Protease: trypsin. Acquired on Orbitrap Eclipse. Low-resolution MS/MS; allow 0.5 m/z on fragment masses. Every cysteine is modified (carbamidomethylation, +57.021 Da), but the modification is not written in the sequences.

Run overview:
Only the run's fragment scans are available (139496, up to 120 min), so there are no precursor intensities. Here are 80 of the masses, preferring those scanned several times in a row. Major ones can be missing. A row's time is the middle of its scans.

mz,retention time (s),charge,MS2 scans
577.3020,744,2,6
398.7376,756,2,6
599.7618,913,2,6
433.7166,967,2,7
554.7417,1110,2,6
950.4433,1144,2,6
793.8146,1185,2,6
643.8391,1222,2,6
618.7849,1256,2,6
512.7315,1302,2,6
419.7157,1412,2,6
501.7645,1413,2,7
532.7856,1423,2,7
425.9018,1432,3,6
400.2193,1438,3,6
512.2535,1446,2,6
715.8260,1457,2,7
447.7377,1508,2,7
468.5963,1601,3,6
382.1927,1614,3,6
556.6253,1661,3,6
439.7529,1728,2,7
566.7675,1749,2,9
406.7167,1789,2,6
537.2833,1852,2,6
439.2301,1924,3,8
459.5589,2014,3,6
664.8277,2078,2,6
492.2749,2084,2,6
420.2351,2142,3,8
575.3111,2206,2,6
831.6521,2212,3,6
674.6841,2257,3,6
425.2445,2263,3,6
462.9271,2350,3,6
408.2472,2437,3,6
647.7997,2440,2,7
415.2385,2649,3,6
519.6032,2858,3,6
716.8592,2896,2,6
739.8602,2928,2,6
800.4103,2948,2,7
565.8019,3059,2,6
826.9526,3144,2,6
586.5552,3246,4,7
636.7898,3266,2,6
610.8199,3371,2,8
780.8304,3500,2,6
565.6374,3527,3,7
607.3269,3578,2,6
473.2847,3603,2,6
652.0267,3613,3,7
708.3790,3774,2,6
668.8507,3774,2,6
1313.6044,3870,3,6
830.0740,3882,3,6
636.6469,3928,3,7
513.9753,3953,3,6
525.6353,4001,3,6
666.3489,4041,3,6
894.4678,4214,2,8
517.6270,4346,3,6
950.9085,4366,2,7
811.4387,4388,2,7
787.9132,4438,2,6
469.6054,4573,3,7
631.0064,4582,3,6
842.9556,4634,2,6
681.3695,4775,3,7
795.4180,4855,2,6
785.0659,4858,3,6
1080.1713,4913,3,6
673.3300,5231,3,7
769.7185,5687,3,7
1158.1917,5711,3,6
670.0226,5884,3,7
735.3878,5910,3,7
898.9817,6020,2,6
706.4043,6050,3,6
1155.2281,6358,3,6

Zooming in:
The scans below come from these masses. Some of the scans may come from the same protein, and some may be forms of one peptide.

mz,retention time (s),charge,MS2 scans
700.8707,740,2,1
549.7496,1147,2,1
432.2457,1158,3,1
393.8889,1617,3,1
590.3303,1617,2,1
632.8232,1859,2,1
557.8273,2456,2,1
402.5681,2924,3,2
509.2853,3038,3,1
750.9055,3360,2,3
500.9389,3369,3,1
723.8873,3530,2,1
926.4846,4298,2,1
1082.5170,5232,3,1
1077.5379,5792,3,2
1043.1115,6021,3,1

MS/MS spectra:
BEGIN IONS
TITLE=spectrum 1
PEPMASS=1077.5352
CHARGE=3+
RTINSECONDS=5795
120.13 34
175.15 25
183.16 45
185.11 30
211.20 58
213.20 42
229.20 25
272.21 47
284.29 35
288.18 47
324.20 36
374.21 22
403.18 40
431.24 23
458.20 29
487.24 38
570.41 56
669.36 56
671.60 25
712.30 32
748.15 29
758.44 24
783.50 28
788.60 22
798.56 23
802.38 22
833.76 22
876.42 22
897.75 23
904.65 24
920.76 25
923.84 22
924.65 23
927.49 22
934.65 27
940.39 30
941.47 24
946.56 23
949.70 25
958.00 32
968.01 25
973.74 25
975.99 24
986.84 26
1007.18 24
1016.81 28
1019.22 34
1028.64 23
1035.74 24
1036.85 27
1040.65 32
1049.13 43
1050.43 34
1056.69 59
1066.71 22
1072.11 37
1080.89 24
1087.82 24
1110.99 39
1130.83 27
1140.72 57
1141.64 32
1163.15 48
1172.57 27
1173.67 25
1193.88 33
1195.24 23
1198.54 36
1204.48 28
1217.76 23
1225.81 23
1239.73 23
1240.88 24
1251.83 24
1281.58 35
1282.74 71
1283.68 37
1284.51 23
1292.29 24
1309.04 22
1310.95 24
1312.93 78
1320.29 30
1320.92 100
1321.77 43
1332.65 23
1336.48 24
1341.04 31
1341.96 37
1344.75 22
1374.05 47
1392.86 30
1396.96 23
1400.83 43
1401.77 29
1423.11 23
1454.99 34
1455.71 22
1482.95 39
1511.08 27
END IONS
Ion assignments: 175.15: y1 +R | 288.18: y2 +L | 403.18: y3 +D | 669.36: y5 +HE | 924.65: y8 +GVV | 1140.72: y10 +SE | 1239.73: y11 +V | 1163.15: y22^2 | 1198.54: y23^2 +A | 1320.92: y25^2 +PF | 1400.83: y26^2 +C | 1007.18: y28^3 +AF | 213.20: b2 +LV | 284.29: b3 +A | 431.24: b4 +F | 1281.58: b25^2 | 185.11: a2 | 120.13: immonium F | 1141.64: y10 isotope
Putative peptide: LVAFCPFASSQVALEN[Deamidated]ANAVSEGVVHEDLR
Match probability: 60%
Close rivals: LVAFCPFASSQVALENAN[Deamidated]AVSEGVVHEDLR (confidence 20%); LVAFCPFASSQ[Deamidated]VALENANAVSEGVVHEDLR (confidence 10%)
The fragments leave the site open.

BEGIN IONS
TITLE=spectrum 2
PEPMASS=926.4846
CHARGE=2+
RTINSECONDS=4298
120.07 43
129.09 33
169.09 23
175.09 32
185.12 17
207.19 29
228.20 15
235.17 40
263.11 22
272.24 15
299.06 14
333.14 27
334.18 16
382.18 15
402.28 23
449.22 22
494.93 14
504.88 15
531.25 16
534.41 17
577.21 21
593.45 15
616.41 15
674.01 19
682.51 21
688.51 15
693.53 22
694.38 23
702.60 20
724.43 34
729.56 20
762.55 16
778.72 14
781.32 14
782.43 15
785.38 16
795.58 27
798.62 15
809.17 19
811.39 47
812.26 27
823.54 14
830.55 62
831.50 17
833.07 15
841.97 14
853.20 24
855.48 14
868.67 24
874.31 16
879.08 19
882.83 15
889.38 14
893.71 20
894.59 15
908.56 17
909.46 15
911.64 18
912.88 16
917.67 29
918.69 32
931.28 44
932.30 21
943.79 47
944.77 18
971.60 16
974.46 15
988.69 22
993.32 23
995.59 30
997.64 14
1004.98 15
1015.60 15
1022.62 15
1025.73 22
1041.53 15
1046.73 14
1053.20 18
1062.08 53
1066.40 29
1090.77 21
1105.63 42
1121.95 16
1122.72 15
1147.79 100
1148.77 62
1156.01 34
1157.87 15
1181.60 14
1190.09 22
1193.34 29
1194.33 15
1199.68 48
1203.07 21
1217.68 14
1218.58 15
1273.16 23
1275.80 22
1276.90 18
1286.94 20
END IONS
Ion assignments: 175.09: y1 +R | 402.28: y3 +VQ | 616.41: y5 +VD | 729.56: y6 +I | 830.55: y7 +T | 943.79: y8 +I | 1090.77: y9 +F | 1147.79: y10 +G | 1275.80: y11 +K | 702.60: y12^2 +Q | 795.58: y14^2 +AD | 853.20: y15^2 +D | 263.11: b2 +FD | 449.22: b4 +AD | 577.21: b5 +Q | 762.55: b7 +KG | 1022.62: b9 +FI | 688.51: b6-NH3 | 1105.63: b10-H2O | 235.17: a2 | 917.67: precursor-H2O^2 | 831.50: y7 isotope | 944.77: y8 isotope | 1148.77: y10 isotope | 1276.90: y11 isotope
Putative peptide: FDADQKGFITIVDVQR
Match probability: 99%
Close rivals: none close

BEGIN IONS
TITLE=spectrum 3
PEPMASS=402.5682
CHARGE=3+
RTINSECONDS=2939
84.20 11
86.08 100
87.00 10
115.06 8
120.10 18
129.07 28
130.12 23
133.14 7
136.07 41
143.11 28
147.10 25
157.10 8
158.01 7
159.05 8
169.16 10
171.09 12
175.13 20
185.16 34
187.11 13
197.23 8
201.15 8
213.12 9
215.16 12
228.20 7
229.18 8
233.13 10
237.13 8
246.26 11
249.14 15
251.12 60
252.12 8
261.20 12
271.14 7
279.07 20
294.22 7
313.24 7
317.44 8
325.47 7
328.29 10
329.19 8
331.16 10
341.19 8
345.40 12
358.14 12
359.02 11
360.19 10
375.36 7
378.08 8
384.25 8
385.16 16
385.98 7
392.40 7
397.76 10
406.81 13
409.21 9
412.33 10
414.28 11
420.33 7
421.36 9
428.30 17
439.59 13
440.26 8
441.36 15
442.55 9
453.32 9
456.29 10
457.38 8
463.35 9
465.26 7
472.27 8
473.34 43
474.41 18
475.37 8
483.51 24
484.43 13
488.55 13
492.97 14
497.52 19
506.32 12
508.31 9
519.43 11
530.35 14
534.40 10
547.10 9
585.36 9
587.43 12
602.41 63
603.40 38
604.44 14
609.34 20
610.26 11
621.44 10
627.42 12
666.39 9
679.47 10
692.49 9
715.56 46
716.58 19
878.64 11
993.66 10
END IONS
Ion assignments: 147.10: y1 +K | 473.34: y4 +GIR | 602.41: y5 +E | 715.56: y6 +L | 878.64: y7 +Y | 993.66: y8 +D | 497.52: y8^2 | 547.10: y9^2 +V | 213.12: b2 +LV | 328.29: b3 +D | 530.35: b9^2 | 185.16: a2 | 86.08: immonium L/I | 136.07: immonium Y | 474.41: y4 isotope | 716.58: y6 isotope
Putative peptide: LVDYLEGIRK
Match probability: 95%
Close rivals: none close

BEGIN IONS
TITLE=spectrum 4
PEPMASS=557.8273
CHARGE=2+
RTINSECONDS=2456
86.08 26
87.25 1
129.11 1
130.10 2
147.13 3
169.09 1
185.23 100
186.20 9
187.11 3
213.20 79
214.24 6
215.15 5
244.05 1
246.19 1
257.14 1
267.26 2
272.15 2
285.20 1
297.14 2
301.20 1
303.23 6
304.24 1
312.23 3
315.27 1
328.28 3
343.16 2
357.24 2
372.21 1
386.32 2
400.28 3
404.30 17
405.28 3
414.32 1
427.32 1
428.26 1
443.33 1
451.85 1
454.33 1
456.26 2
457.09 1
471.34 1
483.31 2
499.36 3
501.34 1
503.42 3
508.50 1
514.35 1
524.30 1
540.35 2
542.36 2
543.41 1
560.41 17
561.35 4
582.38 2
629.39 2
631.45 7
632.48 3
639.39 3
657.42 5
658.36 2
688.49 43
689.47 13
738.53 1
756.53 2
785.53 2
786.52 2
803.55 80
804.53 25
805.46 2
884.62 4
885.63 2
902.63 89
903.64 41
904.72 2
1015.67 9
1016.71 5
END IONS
Ion assignments: 147.13: y1 +K | 404.30: y3 +KE | 902.63: y7 | 1015.67: y8 +L | 213.20: b2 +VL | 386.32: y3-H2O | 884.62: y7-H2O | 185.23: a2 | 86.08: immonium L/I | 405.28: y3 isotope | 903.64: y7 isotope | 1016.71: y8 isotope
Putative peptide: VLQEQIKEK
Match probability: 90%
Close rivals: none close

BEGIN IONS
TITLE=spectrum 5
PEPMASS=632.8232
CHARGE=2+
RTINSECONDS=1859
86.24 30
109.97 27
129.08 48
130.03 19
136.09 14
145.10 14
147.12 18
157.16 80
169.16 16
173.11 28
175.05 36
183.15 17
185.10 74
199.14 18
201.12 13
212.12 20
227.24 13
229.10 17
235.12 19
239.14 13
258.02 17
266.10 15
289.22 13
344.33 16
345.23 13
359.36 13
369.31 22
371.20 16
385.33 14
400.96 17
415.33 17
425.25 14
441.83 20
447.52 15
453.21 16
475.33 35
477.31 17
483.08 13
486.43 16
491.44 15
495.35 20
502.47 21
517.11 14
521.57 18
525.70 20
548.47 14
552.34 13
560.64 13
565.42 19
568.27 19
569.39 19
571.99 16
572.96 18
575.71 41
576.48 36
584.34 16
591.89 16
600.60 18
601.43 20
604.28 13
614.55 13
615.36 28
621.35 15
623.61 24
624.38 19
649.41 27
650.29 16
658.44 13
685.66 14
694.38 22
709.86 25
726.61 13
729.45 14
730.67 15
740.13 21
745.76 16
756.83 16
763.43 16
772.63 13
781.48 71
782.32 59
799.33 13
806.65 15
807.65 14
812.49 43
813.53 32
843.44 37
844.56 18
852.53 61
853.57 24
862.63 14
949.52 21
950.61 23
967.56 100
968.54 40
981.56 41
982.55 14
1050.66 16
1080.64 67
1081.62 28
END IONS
Ion assignments: 175.05: y1 +R | 565.42: y5 | 694.38: y6 +E | 781.48: y7 +S | 852.53: y8 +A | 967.56: y9 +D | 1080.64: y10 +L | 185.10: b2 +AL | 763.43: y7-H2O | 949.52: y9-H2O | 385.33: a4 | 157.16: a2 or y1-H2O | 86.24: immonium L/I | 853.57: y8 isotope | 968.54: y9 isotope | 1081.62: y10 isotope
Putative peptide: ALLDASETTSTR
Match probability: 95%
Close rivals: none close

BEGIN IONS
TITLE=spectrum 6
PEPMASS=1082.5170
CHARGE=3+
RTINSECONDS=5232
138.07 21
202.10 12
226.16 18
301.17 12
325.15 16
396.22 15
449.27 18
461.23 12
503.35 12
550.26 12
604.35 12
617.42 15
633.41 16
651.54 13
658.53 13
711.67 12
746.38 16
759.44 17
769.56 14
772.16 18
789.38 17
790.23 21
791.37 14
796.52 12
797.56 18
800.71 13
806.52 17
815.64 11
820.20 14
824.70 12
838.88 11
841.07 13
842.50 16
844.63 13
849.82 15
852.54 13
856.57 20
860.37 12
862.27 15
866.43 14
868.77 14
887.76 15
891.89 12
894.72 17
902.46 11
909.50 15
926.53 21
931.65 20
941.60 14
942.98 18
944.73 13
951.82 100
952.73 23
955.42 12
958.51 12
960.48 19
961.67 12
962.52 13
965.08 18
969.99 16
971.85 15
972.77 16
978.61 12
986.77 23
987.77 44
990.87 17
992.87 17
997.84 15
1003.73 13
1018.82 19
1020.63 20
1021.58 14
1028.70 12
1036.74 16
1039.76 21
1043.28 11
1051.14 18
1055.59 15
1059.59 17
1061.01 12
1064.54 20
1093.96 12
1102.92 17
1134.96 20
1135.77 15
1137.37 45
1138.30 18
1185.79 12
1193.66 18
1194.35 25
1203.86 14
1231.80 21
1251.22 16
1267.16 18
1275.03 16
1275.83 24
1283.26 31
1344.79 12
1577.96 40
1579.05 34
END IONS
Ion assignments: 503.35: y4 | 617.42: y5 +N | 1577.96: y13 | 838.88: y14^2 +V | 1036.74: y18^2 | 1137.37: y20^2 +SN | 1193.66: y21^2 +L | 1275.03: y22^2 +Y | 449.27: b4 | 550.26: b5 +T | 860.37: b7 +FY | 955.42: b8-H2O | 951.82: y16^2 or b17^2 | 1579.05: y13 isotope
Putative peptide: AM[Oxidation]DDTFYLSNVAPQVPHLNQNAWNNLEK
Match probability: 99%
Close rivals: none close

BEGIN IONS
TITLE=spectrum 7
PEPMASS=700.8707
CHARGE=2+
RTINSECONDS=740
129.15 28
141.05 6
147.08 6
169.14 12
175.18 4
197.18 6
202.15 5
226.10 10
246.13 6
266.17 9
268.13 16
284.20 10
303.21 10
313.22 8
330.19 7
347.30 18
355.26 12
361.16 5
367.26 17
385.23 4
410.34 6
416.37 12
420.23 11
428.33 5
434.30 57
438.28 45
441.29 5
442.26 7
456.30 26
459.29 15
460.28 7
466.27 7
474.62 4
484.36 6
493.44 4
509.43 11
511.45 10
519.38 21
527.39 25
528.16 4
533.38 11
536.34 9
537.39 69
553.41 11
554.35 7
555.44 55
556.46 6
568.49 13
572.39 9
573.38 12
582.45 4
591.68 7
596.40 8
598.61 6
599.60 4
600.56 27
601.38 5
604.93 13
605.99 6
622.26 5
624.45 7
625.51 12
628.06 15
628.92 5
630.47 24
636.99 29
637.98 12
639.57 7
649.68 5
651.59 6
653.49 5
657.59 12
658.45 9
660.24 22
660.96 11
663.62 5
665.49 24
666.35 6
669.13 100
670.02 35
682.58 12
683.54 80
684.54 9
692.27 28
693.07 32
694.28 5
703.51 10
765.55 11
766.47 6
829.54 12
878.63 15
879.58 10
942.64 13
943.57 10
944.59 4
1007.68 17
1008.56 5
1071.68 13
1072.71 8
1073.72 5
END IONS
Ion assignments: 147.08: y1 +K | 303.21: y2 +R | 416.37: y3 +I | 553.41: y4 +H | 682.58: y5 +E | 829.54: y6 +M[Oxidation] | 942.64: y7 +I | 1071.68: y8 +E | 600.56: y9^2 +K | 657.59: y10^2 +N | 202.15: b2 +SN | 330.19: b3 +K | 459.29: b4 +E | 572.39: b5 +I | 129.15: y1-H2O | 313.22: b3-NH3 | 441.29: b4-H2O | 442.26: b4-NH3 | 536.34: y4-NH3 or y8^2 | 460.28: b4 isotope | 943.57: y7 isotope | 1072.71: y8 isotope
Putative peptide: SNKEIM[Oxidation]EHIRK
Match probability: 99%
Close rivals: none close

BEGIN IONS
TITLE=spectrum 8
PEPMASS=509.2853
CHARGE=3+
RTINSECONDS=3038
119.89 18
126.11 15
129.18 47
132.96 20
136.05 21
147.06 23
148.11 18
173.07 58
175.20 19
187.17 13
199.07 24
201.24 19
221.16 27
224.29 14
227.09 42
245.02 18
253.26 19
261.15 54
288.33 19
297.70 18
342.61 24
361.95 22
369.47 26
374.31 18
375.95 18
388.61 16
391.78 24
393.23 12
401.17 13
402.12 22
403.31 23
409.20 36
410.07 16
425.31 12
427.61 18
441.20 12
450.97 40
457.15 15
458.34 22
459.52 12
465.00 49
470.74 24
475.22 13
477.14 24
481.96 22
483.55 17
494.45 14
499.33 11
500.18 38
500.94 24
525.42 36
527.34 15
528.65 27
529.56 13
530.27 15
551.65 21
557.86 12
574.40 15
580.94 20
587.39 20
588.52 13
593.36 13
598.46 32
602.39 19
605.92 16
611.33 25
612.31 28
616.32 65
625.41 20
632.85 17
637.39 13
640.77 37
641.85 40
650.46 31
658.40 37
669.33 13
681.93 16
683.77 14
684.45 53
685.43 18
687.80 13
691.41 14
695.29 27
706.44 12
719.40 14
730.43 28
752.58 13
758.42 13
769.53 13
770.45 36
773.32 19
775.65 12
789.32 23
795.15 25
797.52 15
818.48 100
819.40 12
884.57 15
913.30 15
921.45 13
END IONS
Ion assignments: 175.20: y1 +R | 288.33: y2 +L | 458.34: y4 +AV | 587.39: y5 +E | 684.45: y6 +P | 797.52: y7 +L | 525.42: b5 | 685.43: y6 isotope
Putative peptide: KVPEAM[Oxidation]GLPEAVLR
Match probability: 99%
Close rivals: none close

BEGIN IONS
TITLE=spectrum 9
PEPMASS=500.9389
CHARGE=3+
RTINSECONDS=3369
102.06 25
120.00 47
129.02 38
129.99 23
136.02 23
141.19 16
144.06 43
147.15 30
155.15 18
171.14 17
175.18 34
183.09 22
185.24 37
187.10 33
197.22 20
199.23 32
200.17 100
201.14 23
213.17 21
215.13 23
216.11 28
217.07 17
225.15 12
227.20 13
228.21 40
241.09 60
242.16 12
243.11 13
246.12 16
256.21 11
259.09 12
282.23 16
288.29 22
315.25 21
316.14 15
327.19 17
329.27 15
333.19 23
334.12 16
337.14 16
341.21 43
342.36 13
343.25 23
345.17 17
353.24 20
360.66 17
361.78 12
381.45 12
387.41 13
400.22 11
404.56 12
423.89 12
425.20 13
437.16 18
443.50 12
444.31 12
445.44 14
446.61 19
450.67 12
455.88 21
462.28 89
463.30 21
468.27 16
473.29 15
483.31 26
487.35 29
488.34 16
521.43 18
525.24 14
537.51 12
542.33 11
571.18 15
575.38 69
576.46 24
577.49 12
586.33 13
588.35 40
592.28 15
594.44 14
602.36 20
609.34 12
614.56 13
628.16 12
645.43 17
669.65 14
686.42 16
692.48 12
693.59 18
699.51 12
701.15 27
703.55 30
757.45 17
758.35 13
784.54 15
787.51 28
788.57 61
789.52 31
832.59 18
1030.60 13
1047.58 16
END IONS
Ion assignments: 175.18: y1 +R | 246.12: y2 +A | 333.19: y3 +S | 462.28: y4 +E | 575.38: y5 +L | 703.55: y6 +Q | 1047.58: y9 +TNE | 228.21: b2 +NI | 341.21: b3 +L | 315.25: y3-H2O | 200.17: a2 | 463.30: y4 isotope | 576.46: y5 isotope
Putative peptide: NILLTNEQLESAR
Match probability: 99%
Close rivals: none close

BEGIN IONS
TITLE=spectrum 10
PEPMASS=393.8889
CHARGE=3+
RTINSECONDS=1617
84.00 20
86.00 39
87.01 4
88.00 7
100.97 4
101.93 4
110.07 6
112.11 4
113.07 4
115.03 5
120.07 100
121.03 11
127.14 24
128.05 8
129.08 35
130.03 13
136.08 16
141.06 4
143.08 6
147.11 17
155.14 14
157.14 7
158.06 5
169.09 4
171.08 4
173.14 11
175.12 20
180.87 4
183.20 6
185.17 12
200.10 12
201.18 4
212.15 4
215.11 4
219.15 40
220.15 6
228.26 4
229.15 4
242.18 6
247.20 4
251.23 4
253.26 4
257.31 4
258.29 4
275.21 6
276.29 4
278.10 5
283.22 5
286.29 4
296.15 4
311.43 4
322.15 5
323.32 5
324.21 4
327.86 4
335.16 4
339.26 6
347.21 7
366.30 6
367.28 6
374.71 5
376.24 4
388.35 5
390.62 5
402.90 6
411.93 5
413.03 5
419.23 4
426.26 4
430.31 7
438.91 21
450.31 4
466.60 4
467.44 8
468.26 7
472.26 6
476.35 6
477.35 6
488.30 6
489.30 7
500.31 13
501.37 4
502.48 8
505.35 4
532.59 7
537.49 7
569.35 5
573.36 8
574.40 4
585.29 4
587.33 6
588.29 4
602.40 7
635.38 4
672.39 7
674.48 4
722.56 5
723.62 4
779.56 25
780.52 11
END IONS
Ion assignments: 147.11: y1 +K | 275.21: y2 +K | 502.48: y4 +NL | 722.56: y6 +GY | 779.56: y7 +G | 438.91: y8^2 +P | 467.44: y9^2 +G | 247.20: b2 +FV | 129.08: y1-H2O | 219.15: a2 | 86.00: immonium L/I | 120.07: immonium F | 136.08: immonium Y | 780.52: y7 isotope
Putative peptide: FVGPGGYNLKK
Match probability: 99%
Close rivals: none close

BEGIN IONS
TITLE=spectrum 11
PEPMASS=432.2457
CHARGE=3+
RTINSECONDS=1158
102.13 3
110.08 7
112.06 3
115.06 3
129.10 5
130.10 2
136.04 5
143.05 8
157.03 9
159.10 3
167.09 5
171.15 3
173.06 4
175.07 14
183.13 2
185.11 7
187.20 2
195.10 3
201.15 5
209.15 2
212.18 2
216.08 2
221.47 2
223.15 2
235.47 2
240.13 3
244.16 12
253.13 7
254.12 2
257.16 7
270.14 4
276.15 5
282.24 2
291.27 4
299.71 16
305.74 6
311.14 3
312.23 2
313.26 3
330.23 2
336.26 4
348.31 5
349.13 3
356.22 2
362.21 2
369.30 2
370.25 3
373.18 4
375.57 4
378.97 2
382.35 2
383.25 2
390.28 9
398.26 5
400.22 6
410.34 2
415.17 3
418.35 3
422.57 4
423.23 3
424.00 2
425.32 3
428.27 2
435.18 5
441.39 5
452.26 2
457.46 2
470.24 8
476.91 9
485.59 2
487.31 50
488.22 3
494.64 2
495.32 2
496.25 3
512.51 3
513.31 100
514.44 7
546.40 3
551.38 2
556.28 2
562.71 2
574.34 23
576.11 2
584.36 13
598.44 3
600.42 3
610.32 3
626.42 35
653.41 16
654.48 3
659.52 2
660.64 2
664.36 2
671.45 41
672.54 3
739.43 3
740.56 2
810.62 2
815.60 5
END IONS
Ion assignments: 175.07: y1 +R | 400.22: y3 +PQ | 513.31: y4 +I | 270.14: b2 +RL | 470.24: b4 +EA | 157.03: y1-H2O | 514.44: y4 isotope
Putative peptide: RLEATGGPIPQR
Match probability: 45%
Close rivals: none close

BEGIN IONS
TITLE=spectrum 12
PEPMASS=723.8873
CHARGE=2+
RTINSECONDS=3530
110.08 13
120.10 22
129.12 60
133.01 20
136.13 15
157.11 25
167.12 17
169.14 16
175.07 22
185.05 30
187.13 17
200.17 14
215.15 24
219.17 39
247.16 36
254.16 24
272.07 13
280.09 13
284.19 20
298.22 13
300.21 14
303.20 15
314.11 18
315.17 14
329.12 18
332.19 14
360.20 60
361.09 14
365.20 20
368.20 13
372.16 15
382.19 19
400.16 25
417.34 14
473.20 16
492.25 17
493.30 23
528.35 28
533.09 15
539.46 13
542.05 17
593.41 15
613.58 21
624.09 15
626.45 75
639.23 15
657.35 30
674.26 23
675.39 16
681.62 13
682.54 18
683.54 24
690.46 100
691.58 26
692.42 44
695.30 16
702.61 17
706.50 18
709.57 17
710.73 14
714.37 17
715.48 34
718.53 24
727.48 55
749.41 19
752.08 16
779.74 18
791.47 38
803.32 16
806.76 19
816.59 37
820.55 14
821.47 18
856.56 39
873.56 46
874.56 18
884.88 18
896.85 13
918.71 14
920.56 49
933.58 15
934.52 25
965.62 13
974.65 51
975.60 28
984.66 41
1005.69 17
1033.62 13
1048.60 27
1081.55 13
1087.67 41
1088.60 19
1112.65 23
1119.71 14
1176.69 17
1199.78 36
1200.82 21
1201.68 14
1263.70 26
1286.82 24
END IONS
Ion assignments: 493.30: y4 | 816.59: y7 +PPE | 873.56: y8 +G | 974.65: y9 +T | 1087.67: y10 +I | 247.16: b2 +M[Oxidation]V | 360.20: b3 +I | 473.20: b4 +I | 129.12: y1-H2O | 219.17: a2 | 332.19: a3 | 361.09: b3 isotope | 874.56: y8 isotope | 975.60: y9 isotope | 1088.60: y10 isotope
Putative peptide: M[Oxidation]VIITGPPEAQFK
Match probability: 80%
Close rivals: none close

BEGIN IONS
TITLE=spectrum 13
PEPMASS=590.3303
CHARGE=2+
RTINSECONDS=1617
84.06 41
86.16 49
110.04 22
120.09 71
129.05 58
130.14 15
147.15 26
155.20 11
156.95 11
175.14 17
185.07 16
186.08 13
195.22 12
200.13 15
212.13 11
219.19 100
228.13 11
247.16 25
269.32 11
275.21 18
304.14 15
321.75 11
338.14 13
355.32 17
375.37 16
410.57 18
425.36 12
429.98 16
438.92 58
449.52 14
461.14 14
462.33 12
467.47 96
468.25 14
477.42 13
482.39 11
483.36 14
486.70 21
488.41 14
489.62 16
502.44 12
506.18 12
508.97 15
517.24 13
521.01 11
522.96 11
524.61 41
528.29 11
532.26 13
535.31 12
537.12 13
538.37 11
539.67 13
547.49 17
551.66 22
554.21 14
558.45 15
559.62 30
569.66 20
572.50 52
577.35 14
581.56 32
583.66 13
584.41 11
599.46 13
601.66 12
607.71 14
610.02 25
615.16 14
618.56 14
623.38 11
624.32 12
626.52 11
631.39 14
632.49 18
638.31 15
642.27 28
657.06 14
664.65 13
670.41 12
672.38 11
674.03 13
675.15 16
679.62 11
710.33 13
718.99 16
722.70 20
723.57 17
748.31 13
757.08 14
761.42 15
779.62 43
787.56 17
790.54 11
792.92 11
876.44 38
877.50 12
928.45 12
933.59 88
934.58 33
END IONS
The same neutral mass as scan 10, at another charge and at about the same time. Recurring here: scan 10's b2, y1, y2, y4, y7, y8^2 and y9^2.
Ion assignments: 147.15: y1 +K | 275.21: y2 +K | 502.44: y4 +NL | 779.62: y7 +GGY | 876.44: y8 +P | 438.92: y8^2 | 933.59: y9 +G | 467.47: y9^2 | 247.16: b2 +FV | 304.14: b3 +G | 129.05: y1-H2O | 219.19: a2 | 581.56: precursor-H2O^2 | 86.16: immonium L/I | 877.50: y8 isotope | 934.58: y9 isotope
Putative peptide: FVGPGGYNLKK
Match probability: 99%
Close rivals: none close

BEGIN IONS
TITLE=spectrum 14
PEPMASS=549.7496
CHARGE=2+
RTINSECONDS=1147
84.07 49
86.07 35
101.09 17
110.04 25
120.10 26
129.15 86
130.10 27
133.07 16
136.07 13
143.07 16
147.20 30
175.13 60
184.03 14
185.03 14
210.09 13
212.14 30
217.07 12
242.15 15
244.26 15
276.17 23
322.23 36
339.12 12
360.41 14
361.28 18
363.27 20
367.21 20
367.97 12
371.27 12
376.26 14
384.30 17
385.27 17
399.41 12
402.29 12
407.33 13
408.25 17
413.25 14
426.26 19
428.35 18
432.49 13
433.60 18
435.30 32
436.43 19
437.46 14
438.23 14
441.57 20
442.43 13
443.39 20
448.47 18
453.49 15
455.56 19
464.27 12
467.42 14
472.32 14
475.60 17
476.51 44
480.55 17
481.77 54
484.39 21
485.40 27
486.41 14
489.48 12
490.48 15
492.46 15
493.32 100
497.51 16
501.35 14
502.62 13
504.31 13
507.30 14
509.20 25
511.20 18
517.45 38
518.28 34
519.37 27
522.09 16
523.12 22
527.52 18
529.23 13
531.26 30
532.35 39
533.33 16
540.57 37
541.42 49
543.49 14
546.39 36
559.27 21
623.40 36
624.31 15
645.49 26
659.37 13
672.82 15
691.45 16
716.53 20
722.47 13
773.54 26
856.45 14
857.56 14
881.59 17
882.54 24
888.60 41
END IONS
Ion assignments: 175.13: y1 +R | 276.17: y2 +T | 363.27: y3 +S | 476.51: y4 +I | 722.47: y6 +VM[Oxidation] | 882.54: y7 +C | 217.07: b2 +TD | 623.40: y5 or b5 | 540.57: precursor-H2O^2 | 86.07: immonium L/I
Putative peptide: TDCVM[Oxidation]ISTR
Match probability: 90%
Close rivals: none close

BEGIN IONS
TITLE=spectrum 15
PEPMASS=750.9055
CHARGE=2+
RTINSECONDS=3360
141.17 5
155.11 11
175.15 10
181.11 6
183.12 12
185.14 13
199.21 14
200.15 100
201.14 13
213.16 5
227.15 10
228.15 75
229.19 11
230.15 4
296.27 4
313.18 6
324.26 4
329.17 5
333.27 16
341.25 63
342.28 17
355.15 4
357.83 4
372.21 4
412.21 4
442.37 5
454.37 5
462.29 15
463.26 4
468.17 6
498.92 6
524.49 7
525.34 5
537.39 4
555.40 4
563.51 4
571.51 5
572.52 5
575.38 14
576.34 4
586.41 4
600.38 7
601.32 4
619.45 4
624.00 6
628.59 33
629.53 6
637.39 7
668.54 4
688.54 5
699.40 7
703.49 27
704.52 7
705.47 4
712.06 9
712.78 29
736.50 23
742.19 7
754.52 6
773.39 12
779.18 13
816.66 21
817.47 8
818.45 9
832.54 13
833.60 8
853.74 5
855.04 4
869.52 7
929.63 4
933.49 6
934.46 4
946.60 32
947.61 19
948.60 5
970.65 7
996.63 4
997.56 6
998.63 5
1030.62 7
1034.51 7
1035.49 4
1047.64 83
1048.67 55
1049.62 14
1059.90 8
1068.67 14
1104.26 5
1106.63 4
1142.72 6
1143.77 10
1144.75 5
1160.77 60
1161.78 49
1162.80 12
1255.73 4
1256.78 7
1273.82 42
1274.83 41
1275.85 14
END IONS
Same neutral mass as scan 9, at another charge and at about the same time. Recurring here: that scan's b2, b3, y1, y3, y4, y5, y6 and y9.
Ion assignments: 175.15: y1 +R | 333.27: y3 +SA | 462.29: y4 +E | 575.38: y5 +L | 703.49: y6 +Q | 832.54: y7 +E | 946.60: y8 +N | 1047.64: y9 +T | 1160.77: y10 +L | 1273.82: y11 +L | 228.15: b2 +NI | 341.25: b3 +L | 454.37: b4 +L | 555.40: b5 +T | 929.63: y8-NH3 | 1030.62: y9-NH3 | 1142.72: y10-H2O | 1143.77: y10-NH3 | 1256.78: y11-NH3 | 324.26: b3-NH3 | 537.39: b5-H2O | 200.15: a2 | 463.26: y4 isotope | 576.34: y5 isotope | 704.52: y6 isotope | 833.60: y7 isotope | 947.61: y8 isotope | 1048.67: y9 isotope | 1144.75: y10-NH3 isotope | 1161.78: y10 isotope | 1274.83: y11 isotope
Putative peptide: NILLTNEQLESAR
Match probability: 99%
Close rivals: none close

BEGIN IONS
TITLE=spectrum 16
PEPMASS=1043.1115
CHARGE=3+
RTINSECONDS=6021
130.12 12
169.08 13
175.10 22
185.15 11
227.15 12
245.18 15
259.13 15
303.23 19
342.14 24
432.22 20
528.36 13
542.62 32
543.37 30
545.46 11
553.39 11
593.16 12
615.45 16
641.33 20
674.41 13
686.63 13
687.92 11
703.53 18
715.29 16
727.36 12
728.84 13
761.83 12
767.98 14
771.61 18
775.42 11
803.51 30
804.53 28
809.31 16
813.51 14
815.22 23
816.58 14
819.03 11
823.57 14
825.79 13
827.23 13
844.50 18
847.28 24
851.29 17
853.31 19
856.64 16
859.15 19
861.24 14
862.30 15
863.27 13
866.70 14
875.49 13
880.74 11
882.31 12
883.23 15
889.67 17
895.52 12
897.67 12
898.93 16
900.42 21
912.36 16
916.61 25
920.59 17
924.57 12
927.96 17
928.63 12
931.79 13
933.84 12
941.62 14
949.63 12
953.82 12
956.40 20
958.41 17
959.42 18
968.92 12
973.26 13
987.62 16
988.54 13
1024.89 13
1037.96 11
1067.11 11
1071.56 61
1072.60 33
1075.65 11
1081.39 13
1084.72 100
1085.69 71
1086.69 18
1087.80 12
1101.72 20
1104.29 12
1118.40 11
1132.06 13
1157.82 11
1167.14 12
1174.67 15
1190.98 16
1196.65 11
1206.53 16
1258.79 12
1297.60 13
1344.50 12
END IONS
Ion assignments: 175.10: y1 +R | 303.23: y2 +Q | 432.22: y3 +E | 545.46: y4 +L | 674.41: y5 +E | 803.51: y6 +E | 916.61: y7 +L | 987.62: y8 +A | 1084.72: y9 +P | 542.62: y9^2 | 641.33: b5 | 956.40: b7 +EW | 1071.56: b8 +D | 1297.60: b10 +PE | 771.61: b12^2 +DE | 528.36: y4-NH3 | 1196.65: y10-NH3 | 988.54: y8 isotope | 1072.60: b8 isotope | 1085.69: y9 isotope
Putative peptide: LPEWDEWDPEDEEDEEPALEELEQR
Match probability: 99%
Close rivals: none close

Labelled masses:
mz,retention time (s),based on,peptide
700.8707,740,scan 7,SNKEIM[Oxidation]EHIRK
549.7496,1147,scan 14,TDCVM[Oxidation]ISTR
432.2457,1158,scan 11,RLEATGGPIPQR (only a guess)
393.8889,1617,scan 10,FVGPGGYNLKK
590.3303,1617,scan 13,FVGPGGYNLKK
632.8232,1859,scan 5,ALLDASETTSTR
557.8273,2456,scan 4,VLQEQIKEK
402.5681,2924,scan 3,LVDYLEGIRK
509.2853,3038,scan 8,KVPEAM[Oxidation]GLPEAVLR
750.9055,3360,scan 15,NILLTNEQLESAR
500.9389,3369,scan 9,NILLTNEQLESAR
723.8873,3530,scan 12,M[Oxidation]VIITGPPEAQFK (uncertain)
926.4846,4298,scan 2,FDADQKGFITIVDVQR
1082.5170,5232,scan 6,AM[Oxidation]DDTFYLSNVAPQVPHLNQNAWNNLEK
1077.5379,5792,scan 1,LVAFCPFASSQVALEN[Deamidated]ANAVSEGVVHEDLR (site uncertain)
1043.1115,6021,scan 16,LPEWDEWDPEDEEDEEPALEELEQR